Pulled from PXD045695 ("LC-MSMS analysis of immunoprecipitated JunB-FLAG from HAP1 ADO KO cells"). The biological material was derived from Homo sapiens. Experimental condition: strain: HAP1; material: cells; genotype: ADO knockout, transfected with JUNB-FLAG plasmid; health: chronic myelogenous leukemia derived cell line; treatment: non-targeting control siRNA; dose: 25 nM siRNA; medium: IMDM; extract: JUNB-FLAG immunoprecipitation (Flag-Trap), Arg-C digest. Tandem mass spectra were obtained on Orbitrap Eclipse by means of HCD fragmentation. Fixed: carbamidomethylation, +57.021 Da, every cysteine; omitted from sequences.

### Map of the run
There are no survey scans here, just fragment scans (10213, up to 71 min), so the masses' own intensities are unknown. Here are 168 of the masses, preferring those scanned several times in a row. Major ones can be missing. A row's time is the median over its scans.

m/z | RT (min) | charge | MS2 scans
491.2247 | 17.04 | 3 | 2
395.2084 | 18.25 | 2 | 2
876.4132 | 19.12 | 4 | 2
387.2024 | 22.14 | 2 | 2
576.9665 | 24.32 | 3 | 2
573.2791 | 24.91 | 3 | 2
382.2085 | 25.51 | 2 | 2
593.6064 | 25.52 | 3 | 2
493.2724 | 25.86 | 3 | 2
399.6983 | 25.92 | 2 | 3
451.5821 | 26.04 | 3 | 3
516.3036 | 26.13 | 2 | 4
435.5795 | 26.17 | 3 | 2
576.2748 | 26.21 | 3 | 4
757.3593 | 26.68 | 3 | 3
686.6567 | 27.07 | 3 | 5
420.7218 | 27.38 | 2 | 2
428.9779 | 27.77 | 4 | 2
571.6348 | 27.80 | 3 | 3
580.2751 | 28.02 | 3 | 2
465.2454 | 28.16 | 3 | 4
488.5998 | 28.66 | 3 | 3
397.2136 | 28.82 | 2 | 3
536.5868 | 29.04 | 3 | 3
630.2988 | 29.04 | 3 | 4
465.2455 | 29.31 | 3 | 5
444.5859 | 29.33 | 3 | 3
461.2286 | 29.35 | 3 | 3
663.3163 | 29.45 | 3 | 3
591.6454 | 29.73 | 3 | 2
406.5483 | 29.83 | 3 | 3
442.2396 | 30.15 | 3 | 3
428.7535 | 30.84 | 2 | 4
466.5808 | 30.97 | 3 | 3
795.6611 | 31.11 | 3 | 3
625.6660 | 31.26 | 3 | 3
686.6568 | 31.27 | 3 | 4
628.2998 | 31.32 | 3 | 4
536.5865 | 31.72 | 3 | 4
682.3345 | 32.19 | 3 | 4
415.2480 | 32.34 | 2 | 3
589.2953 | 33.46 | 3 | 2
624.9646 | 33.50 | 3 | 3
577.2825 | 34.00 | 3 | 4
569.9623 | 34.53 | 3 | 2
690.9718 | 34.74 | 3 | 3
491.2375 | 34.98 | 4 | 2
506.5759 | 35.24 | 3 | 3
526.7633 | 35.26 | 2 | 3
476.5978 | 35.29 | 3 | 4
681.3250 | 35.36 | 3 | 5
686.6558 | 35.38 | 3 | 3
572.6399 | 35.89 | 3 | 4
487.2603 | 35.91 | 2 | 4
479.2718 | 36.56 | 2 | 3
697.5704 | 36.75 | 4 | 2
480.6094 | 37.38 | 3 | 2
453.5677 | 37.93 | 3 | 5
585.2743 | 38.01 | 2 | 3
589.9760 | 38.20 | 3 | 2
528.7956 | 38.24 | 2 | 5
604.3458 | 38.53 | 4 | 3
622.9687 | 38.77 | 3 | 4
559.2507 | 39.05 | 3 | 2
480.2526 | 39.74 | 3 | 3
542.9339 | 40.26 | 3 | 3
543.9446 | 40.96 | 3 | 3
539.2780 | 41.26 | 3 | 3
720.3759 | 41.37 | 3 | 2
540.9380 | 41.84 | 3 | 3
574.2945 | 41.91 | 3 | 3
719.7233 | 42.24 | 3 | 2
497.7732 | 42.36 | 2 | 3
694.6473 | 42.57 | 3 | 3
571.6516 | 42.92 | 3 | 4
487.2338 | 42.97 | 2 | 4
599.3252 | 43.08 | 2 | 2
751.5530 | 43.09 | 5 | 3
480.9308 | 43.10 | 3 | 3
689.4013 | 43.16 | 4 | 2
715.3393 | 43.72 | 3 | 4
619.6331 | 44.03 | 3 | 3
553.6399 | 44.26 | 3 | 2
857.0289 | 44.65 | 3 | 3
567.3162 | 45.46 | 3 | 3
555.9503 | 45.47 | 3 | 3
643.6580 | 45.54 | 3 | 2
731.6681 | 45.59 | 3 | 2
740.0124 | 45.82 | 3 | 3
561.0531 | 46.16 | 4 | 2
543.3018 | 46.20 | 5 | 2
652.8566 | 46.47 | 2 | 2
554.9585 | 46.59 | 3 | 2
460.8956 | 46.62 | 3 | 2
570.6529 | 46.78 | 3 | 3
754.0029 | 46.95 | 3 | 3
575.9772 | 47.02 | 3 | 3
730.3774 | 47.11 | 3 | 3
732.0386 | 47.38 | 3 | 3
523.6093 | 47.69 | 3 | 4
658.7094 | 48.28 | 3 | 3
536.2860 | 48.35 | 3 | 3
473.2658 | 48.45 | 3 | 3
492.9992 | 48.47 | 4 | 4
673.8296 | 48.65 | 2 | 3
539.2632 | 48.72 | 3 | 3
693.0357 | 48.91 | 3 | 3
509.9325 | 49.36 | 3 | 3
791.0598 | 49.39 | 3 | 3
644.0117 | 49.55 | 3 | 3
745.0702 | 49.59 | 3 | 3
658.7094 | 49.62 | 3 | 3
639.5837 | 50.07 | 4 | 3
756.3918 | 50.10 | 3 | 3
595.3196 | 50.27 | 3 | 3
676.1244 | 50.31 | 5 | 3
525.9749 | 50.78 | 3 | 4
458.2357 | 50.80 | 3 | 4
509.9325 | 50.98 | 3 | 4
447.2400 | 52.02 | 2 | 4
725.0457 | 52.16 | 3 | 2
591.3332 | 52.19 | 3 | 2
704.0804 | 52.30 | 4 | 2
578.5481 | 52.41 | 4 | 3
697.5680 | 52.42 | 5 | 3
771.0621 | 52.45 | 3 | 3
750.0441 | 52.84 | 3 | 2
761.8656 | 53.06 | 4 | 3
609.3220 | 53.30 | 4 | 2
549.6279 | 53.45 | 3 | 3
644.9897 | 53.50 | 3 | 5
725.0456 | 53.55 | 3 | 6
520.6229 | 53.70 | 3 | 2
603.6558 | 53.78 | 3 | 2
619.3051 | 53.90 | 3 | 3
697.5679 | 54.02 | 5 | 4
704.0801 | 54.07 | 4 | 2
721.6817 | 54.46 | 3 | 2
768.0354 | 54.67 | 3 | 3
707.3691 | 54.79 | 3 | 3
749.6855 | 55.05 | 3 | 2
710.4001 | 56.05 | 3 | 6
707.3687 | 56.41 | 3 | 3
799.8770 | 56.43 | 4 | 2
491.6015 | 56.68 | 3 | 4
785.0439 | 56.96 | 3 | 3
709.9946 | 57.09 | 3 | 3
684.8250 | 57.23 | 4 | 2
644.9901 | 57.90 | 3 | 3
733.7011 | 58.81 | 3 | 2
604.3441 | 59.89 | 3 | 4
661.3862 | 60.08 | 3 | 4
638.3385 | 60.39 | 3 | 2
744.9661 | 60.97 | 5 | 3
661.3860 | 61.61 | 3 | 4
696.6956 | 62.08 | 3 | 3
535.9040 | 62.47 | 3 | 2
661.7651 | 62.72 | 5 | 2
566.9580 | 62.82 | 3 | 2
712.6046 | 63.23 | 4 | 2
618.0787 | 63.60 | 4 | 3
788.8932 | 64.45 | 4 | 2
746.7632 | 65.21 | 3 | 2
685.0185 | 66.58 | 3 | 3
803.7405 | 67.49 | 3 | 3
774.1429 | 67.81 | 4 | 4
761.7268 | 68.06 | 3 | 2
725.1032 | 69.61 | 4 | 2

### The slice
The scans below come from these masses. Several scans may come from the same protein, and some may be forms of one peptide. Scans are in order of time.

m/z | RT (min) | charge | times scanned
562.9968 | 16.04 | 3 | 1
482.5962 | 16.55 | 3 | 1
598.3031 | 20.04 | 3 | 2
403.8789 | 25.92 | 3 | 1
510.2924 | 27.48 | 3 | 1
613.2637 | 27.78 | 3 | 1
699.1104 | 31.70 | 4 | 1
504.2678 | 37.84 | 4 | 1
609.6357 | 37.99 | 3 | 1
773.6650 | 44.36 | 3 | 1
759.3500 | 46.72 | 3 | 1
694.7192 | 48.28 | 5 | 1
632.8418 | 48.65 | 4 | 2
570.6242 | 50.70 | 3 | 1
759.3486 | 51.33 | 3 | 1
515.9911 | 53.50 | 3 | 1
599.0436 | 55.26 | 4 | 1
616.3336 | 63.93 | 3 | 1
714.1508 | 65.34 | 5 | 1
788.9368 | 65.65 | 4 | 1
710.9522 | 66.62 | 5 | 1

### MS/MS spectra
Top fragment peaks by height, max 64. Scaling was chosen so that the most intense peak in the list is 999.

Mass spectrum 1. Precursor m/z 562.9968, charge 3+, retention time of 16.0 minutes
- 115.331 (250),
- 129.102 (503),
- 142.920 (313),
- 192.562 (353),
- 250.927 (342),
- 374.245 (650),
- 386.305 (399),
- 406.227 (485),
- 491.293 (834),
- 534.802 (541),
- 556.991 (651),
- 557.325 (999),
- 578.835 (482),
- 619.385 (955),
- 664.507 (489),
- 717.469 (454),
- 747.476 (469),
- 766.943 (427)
Annotated peaks: y4 406.227 | b2^2 129.102 | precursor-18^3 556.991 | precursor-17^3 557.325
Best hit: KKAQKSTLAIDPATSK
Assignment confidence: tentative
Close rivals: none

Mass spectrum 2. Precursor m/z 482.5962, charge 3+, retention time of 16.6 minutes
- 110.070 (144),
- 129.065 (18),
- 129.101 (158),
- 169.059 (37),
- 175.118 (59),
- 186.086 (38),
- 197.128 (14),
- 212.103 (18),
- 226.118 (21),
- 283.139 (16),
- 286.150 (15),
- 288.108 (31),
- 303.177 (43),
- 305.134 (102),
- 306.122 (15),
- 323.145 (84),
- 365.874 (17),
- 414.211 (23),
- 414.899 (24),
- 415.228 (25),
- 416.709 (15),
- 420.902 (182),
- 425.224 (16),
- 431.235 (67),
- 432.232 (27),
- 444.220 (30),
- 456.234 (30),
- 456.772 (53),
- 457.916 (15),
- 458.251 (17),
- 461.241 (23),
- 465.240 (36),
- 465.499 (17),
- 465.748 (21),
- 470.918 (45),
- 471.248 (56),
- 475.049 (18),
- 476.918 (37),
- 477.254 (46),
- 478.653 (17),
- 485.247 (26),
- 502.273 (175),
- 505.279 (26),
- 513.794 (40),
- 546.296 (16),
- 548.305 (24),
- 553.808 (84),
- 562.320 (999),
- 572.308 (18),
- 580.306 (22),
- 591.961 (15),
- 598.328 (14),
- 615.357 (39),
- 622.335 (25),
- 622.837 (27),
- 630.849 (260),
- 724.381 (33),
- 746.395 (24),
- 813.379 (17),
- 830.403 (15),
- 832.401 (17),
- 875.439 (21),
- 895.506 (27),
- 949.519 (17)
Annotated peaks: y1 175.118 | y4 546.296 | y7^2 456.772 | y8^2 513.794 | y9^2 562.320 | y10^2 630.849 | y10^3 420.902 | b2 186.086 | b3 323.145 | y7-17 895.506 | y8-17^2 505.279 | y9-17^2 553.808 | y10-17^2 622.335 | b2-17 169.059 | b3-18 305.134 | b3-17 306.122 | precursor-17^3 476.918 | internal-PN 212.103 | internal-RE 286.150 | imm. H 110.070 | precursor-17^3 isotope 477.254 | y10-17^2 isotope 622.837
Best hit: GQHPNPLREKNR
Assignment confidence: firm
Close rivals: none

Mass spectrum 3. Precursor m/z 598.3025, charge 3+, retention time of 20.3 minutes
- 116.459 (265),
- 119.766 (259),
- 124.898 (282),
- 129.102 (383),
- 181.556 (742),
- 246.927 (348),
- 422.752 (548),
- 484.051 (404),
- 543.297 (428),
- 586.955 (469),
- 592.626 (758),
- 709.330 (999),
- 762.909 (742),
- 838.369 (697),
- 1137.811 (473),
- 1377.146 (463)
Annotated peaks: y5 709.330 | y6 838.369 | precursor-17^3 592.626
Best hit: KIRDLSNQEEQYNR
Assignment confidence: tentative
Close rivals: none

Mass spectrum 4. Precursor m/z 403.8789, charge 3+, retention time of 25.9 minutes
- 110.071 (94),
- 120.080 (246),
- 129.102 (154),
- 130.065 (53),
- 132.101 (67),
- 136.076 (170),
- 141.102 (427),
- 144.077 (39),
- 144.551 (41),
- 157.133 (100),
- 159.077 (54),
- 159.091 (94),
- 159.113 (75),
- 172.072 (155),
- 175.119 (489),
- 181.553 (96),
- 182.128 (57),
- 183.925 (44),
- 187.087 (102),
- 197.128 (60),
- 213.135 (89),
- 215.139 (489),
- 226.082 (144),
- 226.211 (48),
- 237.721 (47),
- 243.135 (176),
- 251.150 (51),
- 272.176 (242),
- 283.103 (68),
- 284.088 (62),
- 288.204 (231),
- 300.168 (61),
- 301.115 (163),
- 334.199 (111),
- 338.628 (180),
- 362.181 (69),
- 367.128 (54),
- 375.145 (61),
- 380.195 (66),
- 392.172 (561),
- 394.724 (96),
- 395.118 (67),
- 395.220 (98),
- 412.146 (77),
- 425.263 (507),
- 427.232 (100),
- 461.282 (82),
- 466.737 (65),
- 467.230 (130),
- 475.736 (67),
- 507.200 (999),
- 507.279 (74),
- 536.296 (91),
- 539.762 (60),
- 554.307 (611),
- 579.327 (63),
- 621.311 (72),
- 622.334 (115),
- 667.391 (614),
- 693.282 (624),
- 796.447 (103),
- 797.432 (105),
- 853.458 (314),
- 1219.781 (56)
Annotated peaks: y1 175.119 | y2 288.204 | y3 425.263 | y3^2 213.135 | y4 554.307 | y5 667.391 | y5^2 334.199 | y7 853.458 | y7^2 427.232 | b2 243.135 | y4-18 536.296 | y8-17^2 475.736 | a2 215.139 | internal-ENG-18 283.103 | internal-ENG 301.115 | internal-LEH-18 362.181 | internal-LEH 380.195 | imm. H 110.071
Best hit: LENGELEHIR
Assignment confidence: firm
Close rivals: none

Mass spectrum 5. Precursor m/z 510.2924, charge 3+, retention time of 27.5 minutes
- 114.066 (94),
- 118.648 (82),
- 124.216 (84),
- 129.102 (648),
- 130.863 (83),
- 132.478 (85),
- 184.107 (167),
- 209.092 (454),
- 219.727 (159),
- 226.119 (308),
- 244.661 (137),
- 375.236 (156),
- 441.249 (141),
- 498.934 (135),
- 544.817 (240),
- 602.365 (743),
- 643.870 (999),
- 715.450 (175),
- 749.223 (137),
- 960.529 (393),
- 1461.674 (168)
Annotated peaks: y3 375.236 | y4^2 244.661 | y5 602.365 | y6 715.450 | y8 960.529 | y9^2 544.817 | y11^2 643.870 | b4 441.249 | b2-17 226.119
Best hit: NKPTKNMINIISR
Assignment confidence: firm
Close rivals: none

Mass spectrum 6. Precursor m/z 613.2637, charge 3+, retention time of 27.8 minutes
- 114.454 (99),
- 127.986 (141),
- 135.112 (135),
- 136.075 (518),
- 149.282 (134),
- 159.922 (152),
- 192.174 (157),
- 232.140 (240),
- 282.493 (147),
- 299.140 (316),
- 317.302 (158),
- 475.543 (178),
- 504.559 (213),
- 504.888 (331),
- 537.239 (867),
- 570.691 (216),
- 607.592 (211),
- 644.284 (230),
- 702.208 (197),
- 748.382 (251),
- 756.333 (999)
Annotated peaks: y2 232.140 | y8^2 537.239 | y10^2 644.284 | y11^3 475.543 | y12^2 756.333 | y12^3 504.559 | a2 299.140 | precursor-17^3 607.592 | imm. Y 136.075
Best hit: YYSHVDYRDYDEGR
Assignment confidence: good
Close rivals: none

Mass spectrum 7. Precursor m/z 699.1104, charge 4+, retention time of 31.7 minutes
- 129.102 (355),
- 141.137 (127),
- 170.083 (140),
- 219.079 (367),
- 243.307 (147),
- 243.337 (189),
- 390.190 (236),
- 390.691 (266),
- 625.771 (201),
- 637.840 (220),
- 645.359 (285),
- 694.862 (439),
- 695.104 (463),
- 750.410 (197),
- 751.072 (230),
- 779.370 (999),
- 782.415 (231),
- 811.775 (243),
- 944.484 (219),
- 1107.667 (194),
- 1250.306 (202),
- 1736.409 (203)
Annotated peaks: y7 779.370 | y7^2 390.190 | y14^2 782.415 | y23^3 811.775 | a2 219.079 | precursor-17^4 694.862
Best hit: DMNGKSLDGKAIKVEQATKPSFESGR
Assignment confidence: tentative
Close rivals: none

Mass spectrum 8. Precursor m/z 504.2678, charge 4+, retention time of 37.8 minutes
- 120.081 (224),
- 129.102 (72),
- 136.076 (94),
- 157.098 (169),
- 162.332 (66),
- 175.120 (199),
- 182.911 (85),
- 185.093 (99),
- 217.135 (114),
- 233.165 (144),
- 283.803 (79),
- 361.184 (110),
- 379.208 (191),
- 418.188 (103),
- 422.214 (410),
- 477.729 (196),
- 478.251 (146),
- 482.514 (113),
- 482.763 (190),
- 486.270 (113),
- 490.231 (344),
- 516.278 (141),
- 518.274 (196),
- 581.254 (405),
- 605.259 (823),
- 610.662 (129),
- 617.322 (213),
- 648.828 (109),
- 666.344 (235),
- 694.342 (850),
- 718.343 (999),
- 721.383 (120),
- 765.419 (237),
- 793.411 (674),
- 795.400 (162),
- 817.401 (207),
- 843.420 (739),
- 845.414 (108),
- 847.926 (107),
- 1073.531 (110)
Annotated peaks: y1 175.120 | y3 379.208 | y4 516.278 | y5 617.322 | y7 843.420 | y7^2 422.214 | y12^2 721.383 | y15^3 610.662 | y16^4 482.514 | b2 185.093 | y8-17^2 477.729 | y11-17^2 648.828 | a2 157.098 | imm. F 120.081 | y16^4 isotope 482.763
Best hit: SPFLQKQLTQPETHFGR
Assignment confidence: good
Close rivals: none
Probably mixed in: RCTYLVLDEADR [z=3] - y3 361.184 | b3 418.188 | y4 490.231 | b4 581.254 | y5 605.259 | b5 694.342 | y6 718.343 | b6 793.411

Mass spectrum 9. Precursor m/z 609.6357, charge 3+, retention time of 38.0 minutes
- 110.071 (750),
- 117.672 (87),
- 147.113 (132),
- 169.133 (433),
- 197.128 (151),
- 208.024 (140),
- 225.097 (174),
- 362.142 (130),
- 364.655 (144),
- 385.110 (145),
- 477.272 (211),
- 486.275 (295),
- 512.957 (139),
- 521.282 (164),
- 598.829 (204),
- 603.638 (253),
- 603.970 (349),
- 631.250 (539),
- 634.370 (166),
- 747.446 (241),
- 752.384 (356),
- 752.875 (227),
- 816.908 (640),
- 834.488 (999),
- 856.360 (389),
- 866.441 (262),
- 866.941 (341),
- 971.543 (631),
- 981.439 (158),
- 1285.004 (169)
Annotated peaks: y4 521.282 | y5 634.370 | y6 747.446 | y7 834.488 | y8 971.543 | y8^2 486.275 | y10^2 598.829 | b2 225.097 | b5 631.250 | b6^2 364.655 | b7 856.360 | y8-18^2 477.272 | precursor-18^3 603.638 | precursor-17^3 603.970 | imm. H 110.071
Best hit: HSEYNPQHSLLAQFR
Assignment confidence: firm
Close rivals: none

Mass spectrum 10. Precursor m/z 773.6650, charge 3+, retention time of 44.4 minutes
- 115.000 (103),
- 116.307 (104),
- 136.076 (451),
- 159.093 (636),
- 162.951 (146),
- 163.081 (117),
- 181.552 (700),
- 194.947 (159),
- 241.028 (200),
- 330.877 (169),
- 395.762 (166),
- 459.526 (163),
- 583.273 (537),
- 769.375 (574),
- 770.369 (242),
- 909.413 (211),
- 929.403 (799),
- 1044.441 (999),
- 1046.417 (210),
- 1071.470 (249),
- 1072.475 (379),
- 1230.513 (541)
Annotated peaks: y4 583.273 | y6 769.375 | y7 929.403 | y8 1044.441 | y9 1230.513 | b9-17 909.413 | b10-18 1071.470 | b10-17 1072.475 | imm. Y 136.076 | imm. W 159.093
Best hit: QPKPSSDEGYWDCSVCTFR
Assignment confidence: good
Close rivals: none

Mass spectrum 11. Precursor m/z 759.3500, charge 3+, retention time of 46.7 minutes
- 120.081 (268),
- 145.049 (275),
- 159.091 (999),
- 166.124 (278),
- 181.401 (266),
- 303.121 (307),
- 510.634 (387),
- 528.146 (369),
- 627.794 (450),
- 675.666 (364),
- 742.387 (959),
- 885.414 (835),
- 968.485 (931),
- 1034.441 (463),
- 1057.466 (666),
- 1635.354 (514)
Annotated peaks: y8 742.387 | y10 968.485 | imm. F 120.081
Best hit: SAMDSPVPASM[Oxidation]FAPEPSSPGAAR
Assignment confidence: speculative
Close rivals: SAM[Oxidation]DSPVPASMFAPEPSSPGAAR, speculative

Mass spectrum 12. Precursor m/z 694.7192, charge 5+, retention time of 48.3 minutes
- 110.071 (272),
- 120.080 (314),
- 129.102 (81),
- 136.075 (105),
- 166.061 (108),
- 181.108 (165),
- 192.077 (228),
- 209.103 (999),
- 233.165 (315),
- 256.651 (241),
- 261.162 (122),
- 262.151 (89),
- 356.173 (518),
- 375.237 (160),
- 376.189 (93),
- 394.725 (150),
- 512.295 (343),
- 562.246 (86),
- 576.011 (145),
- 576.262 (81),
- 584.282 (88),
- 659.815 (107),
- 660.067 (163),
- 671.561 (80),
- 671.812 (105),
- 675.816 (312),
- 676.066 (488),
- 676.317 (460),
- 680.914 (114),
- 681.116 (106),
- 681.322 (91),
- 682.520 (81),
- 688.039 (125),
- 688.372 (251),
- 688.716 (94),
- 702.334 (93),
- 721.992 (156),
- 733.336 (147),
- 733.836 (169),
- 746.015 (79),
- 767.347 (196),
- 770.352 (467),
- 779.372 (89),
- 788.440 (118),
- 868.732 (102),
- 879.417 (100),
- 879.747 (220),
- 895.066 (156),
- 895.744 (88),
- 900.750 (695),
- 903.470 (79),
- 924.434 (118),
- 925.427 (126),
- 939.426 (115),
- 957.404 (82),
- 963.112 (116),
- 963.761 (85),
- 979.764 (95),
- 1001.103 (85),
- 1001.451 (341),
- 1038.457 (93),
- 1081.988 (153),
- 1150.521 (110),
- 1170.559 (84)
Annotated peaks: y2 262.151 | y3 375.237 | y4 512.295 | y4^2 256.651 | y6 788.440 | y6^2 394.725 | y7 903.470 | y11^2 733.336 | y17^2 1038.457 | y18^2 1081.988 | y19^2 1150.521 | y19^3 767.347 | y23^3 900.750 | y26^3 1001.103 | b2 209.103 | b3 356.173 | b5 584.282 | b7 770.352 | b9 924.434 | b11 1170.559 | b18-18^2 925.427 | a2 181.108 | internal-FL-28 233.165 | internal-FL 261.162 | internal-FLD 376.189 | imm. H 110.071 | imm. F 120.080 | imm. Y 136.075 | y11^2 isotope 733.836
Best hit: AHFLDADPGFVHSDGTISHHDM[Oxidation]YDYLHLSR
Assignment confidence: firm
Close rivals: none

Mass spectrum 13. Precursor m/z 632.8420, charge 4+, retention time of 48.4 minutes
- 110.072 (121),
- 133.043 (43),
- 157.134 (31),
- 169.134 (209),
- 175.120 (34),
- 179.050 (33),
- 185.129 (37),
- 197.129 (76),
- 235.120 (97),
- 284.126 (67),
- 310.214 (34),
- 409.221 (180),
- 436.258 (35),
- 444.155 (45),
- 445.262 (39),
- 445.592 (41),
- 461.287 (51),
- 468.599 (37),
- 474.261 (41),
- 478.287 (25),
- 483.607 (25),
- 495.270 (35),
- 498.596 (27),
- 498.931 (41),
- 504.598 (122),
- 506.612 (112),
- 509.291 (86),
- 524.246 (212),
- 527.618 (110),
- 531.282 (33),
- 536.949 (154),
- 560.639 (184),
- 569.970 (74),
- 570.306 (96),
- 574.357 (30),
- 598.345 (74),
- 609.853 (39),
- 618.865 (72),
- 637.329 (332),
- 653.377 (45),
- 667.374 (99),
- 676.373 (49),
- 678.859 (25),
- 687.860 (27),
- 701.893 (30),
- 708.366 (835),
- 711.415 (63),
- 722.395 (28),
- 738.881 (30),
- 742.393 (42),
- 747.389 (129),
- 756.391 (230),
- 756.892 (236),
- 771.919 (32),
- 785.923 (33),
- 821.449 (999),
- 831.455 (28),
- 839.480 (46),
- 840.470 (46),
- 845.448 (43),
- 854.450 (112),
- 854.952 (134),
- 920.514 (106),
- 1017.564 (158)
Annotated peaks: y1 175.120 | y3 409.221 | y4 524.246 | y5 637.329 | y6 708.366 | y7 821.449 | y8 920.514 | y9 1017.564 | y9^2 509.291 | y15^2 845.448 | b2 235.120 | b4 461.287 | b5 598.345 | b7 839.480 | b11^2 618.865 | b12^2 676.373 | b13^2 756.391 | b13^3 504.598 | b14^3 536.949 | b15^2 854.450 | b15^3 569.970 | b11-18^2 609.853 | b12-18^2 667.374 | b13-18^2 747.389 | internal-IA-28 157.134 | internal-PV-28 169.134 | internal-IA 185.129 | internal-PV 197.129 | internal-PAD 284.126 | internal-PVI 310.214 | internal-PADC 444.155 | imm. H 110.072 | imm. C(cam) 133.043 | b15^3 isotope 570.306 | b13^2 isotope 756.892 | b15^2 isotope 854.952
Best hit: HPLLHIQKTPADCPVIAIDSFR
Assignment confidence: firm
Close rivals: none

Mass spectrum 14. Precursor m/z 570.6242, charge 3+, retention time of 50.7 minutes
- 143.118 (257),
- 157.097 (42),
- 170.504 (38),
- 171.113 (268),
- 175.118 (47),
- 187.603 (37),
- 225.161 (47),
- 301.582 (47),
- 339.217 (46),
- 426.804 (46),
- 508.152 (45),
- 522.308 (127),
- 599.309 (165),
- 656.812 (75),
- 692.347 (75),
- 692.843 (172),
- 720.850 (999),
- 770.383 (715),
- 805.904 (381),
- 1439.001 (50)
Annotated peaks: y1 175.118 | y4 522.308 | y10^2 599.309 | y11^2 656.812 | y12^2 692.347 | y13^2 720.850 | y14^2 770.383 | y15^2 805.904 | b2 171.113 | a2 143.118 | internal-VG 157.097
Best hit: VAVGADAFERGDFSLR
Assignment confidence: firm
Close rivals: none

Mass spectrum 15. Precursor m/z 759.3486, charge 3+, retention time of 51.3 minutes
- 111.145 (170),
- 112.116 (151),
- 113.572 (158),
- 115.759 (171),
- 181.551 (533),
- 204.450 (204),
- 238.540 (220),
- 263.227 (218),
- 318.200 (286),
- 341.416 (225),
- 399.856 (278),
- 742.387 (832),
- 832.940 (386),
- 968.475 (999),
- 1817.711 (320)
Annotated peaks: y8 742.387 | y10 968.475
Best hit: SAM[Oxidation]DSPVPASMFAPEPSSPGAAR
Assignment confidence: speculative
Close rivals: SAMDSPVPASM[Oxidation]FAPEPSSPGAAR, speculative

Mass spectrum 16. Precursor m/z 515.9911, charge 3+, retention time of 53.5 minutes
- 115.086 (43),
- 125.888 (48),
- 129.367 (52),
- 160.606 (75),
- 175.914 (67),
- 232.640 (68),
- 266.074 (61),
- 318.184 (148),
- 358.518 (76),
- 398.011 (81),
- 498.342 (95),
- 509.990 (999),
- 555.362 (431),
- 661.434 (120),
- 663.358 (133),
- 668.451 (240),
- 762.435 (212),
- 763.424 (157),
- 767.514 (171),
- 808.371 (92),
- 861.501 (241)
Annotated peaks: y4 498.342 | y5 555.362 | y6 668.451 | y7 767.514 | b6-17 663.358 | b7-17 762.435 | b8-17 861.501 | precursor-18^3 509.990
Best hit: QPQARVVVLGLLPR
Assignment confidence: good
Close rivals: none

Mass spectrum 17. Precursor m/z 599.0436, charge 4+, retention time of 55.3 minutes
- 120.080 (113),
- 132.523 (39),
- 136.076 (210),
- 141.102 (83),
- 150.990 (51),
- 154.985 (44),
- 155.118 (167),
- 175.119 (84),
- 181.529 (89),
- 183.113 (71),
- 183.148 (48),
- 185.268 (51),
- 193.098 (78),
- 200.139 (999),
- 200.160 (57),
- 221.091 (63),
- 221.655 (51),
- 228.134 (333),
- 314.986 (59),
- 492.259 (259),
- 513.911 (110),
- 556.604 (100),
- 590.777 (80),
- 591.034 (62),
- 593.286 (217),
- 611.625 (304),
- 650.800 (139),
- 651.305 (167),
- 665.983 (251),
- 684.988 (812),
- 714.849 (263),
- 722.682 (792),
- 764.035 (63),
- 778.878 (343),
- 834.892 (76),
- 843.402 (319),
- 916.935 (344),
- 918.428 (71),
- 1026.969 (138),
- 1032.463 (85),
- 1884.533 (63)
Annotated peaks: y1 175.119 | y7^2 492.259 | y9^2 593.286 | y10^2 650.800 | y11^2 714.849 | y12^2 778.878 | y13^2 843.402 | y14^2 916.935 | y14^3 611.625 | y15^3 665.983 | y16^2 1026.969 | y16^3 684.988 | y17^3 722.682 | b2 228.134 | y13-17^2 834.892 | a2 200.139 | internal-GY-28 193.098 | internal-GY 221.091 | imm. F 120.080 | imm. Y 136.076 | y10^2 isotope 651.305
Best hit: NIIGYFEQKDSDNYRVFER
Assignment confidence: firm
Close rivals: none

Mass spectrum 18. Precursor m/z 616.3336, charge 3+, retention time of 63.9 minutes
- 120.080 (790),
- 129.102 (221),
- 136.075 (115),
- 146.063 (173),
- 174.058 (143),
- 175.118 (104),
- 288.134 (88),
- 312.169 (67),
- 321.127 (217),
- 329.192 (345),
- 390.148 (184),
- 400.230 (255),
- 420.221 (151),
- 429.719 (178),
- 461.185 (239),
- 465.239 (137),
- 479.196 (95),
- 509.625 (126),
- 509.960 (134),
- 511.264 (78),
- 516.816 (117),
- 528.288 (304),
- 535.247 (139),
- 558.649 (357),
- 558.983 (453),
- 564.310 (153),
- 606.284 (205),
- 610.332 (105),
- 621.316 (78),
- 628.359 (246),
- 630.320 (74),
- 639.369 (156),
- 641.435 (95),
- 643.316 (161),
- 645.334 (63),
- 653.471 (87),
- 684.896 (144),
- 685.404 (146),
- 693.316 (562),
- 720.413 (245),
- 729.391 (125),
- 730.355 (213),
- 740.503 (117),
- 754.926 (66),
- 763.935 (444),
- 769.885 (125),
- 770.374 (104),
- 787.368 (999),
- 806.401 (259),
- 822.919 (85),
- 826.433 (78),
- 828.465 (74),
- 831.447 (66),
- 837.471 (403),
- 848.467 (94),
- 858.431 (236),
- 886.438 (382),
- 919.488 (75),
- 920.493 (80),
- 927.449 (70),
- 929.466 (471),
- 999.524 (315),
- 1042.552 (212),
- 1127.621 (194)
Annotated peaks: y1 175.118 | y3 329.192 | y4 400.230 | y5 528.288 | y6 643.316 | y7 730.355 | y8 787.368 | y9 886.438 | y10 999.524 | y11 1127.621 | y11^2 564.310 | y12^2 628.359 | y13^2 684.896 | y14^2 720.413 | y15^2 763.935 | y15^3 509.625 | y16^2 837.471 | y16^3 558.649 | b1 174.058 | b2 321.127 | b4 479.196 | b7 848.467 | y3-17 312.169 | y5-17 511.264 | y15-18^2 754.926 | y16-18^2 828.465 | b3-18 390.148 | b4-18 461.185 | b7-17 831.447 | a1 146.063 | precursor-18^3 610.332 | imm. F 120.080 | y15^3 isotope 509.960 | y16^3 isotope 558.983 | y13^2 isotope 685.404
Best hit: [Acetyl]-MFSALKKLVGSDQAPGR
Assignment confidence: firm
Close rivals: none

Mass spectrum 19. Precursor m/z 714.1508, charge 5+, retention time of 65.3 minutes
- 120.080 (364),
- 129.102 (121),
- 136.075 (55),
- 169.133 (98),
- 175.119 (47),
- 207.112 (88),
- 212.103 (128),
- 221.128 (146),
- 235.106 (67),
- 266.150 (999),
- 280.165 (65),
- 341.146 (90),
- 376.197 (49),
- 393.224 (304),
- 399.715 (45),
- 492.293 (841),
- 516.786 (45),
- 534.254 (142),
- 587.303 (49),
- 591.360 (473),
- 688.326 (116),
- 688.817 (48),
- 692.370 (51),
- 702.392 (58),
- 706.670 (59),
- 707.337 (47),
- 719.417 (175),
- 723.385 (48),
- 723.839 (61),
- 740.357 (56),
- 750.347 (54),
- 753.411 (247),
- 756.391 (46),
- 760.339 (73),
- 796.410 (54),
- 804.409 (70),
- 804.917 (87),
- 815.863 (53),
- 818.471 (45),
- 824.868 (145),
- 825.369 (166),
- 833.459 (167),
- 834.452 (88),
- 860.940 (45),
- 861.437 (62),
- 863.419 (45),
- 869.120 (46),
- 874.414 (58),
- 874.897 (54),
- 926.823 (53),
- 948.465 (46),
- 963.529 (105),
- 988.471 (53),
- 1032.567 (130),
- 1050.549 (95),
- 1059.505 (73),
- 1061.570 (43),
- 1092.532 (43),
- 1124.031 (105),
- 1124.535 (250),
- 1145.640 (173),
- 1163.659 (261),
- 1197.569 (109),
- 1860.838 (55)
Annotated peaks: y1 175.119 | y3 393.224 | y4 492.293 | y5 591.360 | y6 719.417 | y7 833.459 | y10^2 587.303 | b2 235.106 | b6 760.339 | b11^2 688.326 | b12^2 723.839 | b14^2 824.868 | b18^2 1059.505 | b18^3 706.670 | b19^2 1124.031 | b20^2 1197.569 | y3-17 376.197 | y6-17 702.392 | b14-18^2 815.863 | a2 207.112 | internal-PN 212.103 | internal-PNE 341.146 | internal-KEEF 534.254 | imm. F 120.080 | b14^2 isotope 825.369 | b19^2 isotope 1124.535
Best hit: FSQM[Oxidation]LHPIFEEASDVIKEEFPNENQVVFAR
Assignment confidence: firm
Close rivals: none

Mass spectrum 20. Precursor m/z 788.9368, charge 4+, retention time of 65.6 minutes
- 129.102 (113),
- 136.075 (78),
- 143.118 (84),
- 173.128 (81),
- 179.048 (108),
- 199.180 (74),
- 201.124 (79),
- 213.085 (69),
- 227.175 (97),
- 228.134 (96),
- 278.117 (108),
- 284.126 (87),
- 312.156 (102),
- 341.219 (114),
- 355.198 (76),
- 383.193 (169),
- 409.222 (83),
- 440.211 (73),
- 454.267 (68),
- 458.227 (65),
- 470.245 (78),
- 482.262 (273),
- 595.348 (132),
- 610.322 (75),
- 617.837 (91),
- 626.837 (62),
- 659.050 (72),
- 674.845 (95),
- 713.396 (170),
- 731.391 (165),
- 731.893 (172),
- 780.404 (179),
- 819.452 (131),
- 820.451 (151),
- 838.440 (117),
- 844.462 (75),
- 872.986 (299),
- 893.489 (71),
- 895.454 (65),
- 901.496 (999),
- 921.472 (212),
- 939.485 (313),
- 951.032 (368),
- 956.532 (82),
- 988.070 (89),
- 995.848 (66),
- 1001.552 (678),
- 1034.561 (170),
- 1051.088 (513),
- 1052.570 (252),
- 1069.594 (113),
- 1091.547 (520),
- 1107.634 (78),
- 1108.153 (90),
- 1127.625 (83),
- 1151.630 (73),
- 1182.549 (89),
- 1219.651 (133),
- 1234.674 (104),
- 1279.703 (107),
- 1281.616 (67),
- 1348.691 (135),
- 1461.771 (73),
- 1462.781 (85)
Annotated peaks: y3 409.222 | y6 780.404 | y9 1091.547 | y10 1219.651 | y10^2 610.322 | y11 1348.691 | y11^2 674.845 | y12 1461.771 | y12^2 731.391 | y14^2 844.462 | y15^2 872.986 | y16^2 901.496 | y17^2 951.032 | y18^2 1001.552 | y19^2 1051.088 | y20^2 1107.634 | y24^2 1279.703 | b3 284.126 | b4 383.193 | b5 482.262 | b6 595.348 | b9 838.440 | b10 939.485 | b11 1052.570 | b12 1151.630 | b10-18 921.472 | b11-18 1034.561 | b13-18 1234.674 | a4 355.198 | a5 454.267 | internal-VT-28 173.128 | internal-LI-28 199.180 | internal-VT 201.124 | internal-LI 227.175 | internal-GGL 228.134 | internal-PDV 312.156 | internal-VIGA 341.219 | imm. Y 136.075 | y12^2 isotope 731.893 | y12 isotope 1462.781
Best hit: APDVVIGADTIVTVGGLILEKPVDKQDAYR
Assignment confidence: good
Close rivals: none

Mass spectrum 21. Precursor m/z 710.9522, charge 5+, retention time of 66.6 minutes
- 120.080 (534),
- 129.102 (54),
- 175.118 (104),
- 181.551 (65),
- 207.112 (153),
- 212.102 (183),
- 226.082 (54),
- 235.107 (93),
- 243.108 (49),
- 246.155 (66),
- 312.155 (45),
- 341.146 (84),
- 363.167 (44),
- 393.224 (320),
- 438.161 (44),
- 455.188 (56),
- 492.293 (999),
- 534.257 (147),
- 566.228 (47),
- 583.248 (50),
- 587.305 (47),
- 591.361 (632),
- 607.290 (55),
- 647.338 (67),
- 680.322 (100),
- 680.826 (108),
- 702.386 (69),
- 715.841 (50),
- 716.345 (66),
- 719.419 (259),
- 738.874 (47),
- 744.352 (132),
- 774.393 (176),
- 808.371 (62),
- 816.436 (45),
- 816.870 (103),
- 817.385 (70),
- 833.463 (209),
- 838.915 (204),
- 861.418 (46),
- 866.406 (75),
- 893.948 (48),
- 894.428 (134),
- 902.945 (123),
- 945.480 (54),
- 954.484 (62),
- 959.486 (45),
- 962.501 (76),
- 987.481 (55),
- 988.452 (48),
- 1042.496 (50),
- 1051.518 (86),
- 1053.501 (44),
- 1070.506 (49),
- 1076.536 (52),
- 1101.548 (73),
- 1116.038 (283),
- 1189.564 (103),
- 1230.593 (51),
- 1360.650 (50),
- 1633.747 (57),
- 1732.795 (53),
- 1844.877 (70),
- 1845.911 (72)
Relative to scan 19, the neutral mass is about 15.99 Da lighter. The peaks in common include scan 19's b2, y1, y3, y4, y5, y6, y7 and y10^2. Moved by the same mass, divided by the ion's charge: scan 19's b6 to 744.352, b11^2 to 680.322, b12^2 to 715.841, b14^2 to 816.870, b18^2 to 1051.518.
Annotated peaks: y1 175.118 | y2 246.155 | y3 393.224 | y4 492.293 | y5 591.361 | y6 719.419 | y7 833.463 | y8 962.501 | y9 1076.536 | y10^2 587.305 | y20^3 774.393 | b2 235.107 | b3 363.167 | b5 607.290 | b6 744.352 | b8 954.484 | b9 1101.548 | b10 1230.593 | b11^2 680.322 | b12^2 715.841 | b14^2 816.870 | b15^2 866.406 | b16 1844.877 | b18^2 1051.518 | b19^2 1116.038 | b20^2 1189.564 | b27^3 1053.501 | y6-17 702.386 | y7-17 816.436 | y8-17 945.480 | y12-18^2 716.345 | b18-18^2 1042.496 | a2 207.112 | internal-PN 212.102 | internal-NQ 243.108 | internal-PNE 341.146 | internal-PNEN 455.188 | internal-KEEF 534.257 | internal-PNENQ 583.248 | imm. F 120.080 | b11^2 isotope 680.826
Best hit: FSQMLHPIFEEASDVIKEEFPNENQVVFAR
Assignment confidence: firm
Close rivals: none

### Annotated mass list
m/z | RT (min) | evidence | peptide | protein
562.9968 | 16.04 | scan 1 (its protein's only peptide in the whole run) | KKAQKSTLAIDPATSK (uncertain) | SPEF2, if the peptide is right (rests on one peptide)
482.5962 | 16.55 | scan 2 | GQHPNPLREKNR | PAFAH1B3
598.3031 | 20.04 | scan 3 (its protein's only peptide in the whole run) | KIRDLSNQEEQYNR (uncertain) | ZFC3H1, if the peptide is right (rests on one peptide)
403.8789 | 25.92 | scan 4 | LENGELEHIR | PAFAH1B3
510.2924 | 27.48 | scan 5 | NKPTKNMINIISR | RARS1
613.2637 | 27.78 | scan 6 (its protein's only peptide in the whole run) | YYSHVDYRDYDEGR | PPHLN1 (rests on one peptide)
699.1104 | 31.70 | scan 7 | DMNGKSLDGKAIKVEQATKPSFESGR (uncertain) | RBMX, if the peptide is right
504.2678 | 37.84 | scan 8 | SPFLQKQLTQPETHFGR | DBNL
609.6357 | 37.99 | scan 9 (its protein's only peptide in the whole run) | HSEYNPQHSLLAQFR | SMAD1 (rests on one peptide)
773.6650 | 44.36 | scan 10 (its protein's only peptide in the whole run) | QPKPSSDEGYWDCSVCTFR | YAF2 (rests on one peptide)
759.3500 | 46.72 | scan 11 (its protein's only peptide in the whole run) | SAMDSPVPASM[Oxidation]FAPEPSSPGAAR (only a guess) | GTPBP1, if the peptide is right (rests on one peptide)
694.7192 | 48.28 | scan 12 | AHFLDADPGFVHSDGTISHHDM[Oxidation]YDYLHLSR | PAFAH1B3
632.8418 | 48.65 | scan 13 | HPLLHIQKTPADCPVIAIDSFR | ERP44
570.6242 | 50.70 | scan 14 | VAVGADAFERGDFSLR | MXRA8
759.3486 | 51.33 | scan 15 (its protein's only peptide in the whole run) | SAM[Oxidation]DSPVPASMFAPEPSSPGAAR (only a guess) | GTPBP1, if the peptide is right (rests on one peptide)
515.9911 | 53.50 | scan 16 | QPQARVVVLGLLPR | PAFAH1B3
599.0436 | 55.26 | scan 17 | NIIGYFEQKDSDNYRVFER | ERP44
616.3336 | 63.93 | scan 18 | [Acetyl]-MFSALKKLVGSDQAPGR | RABL6
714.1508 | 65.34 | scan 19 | FSQM[Oxidation]LHPIFEEASDVIKEEFPNENQVVFAR | ERP44
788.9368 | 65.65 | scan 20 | APDVVIGADTIVTVGGLILEKPVDKQDAYR | ASMTL
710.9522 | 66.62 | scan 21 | FSQMLHPIFEEASDVIKEEFPNENQVVFAR | ERP44

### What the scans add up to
- Scans 2, 4, 12 and 16: 4 peptides of Platelet-activating factor acetylhydrolase IB subunit alpha1 (PAFAH1B3, Q15102). These scans cover residues 84-93, 128-153 and 169-198 of its 231 residues.
- Scans 13, 17, 19 and 21: 3 peptides of Endoplasmic reticulum resident protein 44 (ERP44, Q9BS26). These scans cover residues 60-89, 162-180 and 306-327 of its 406 residues.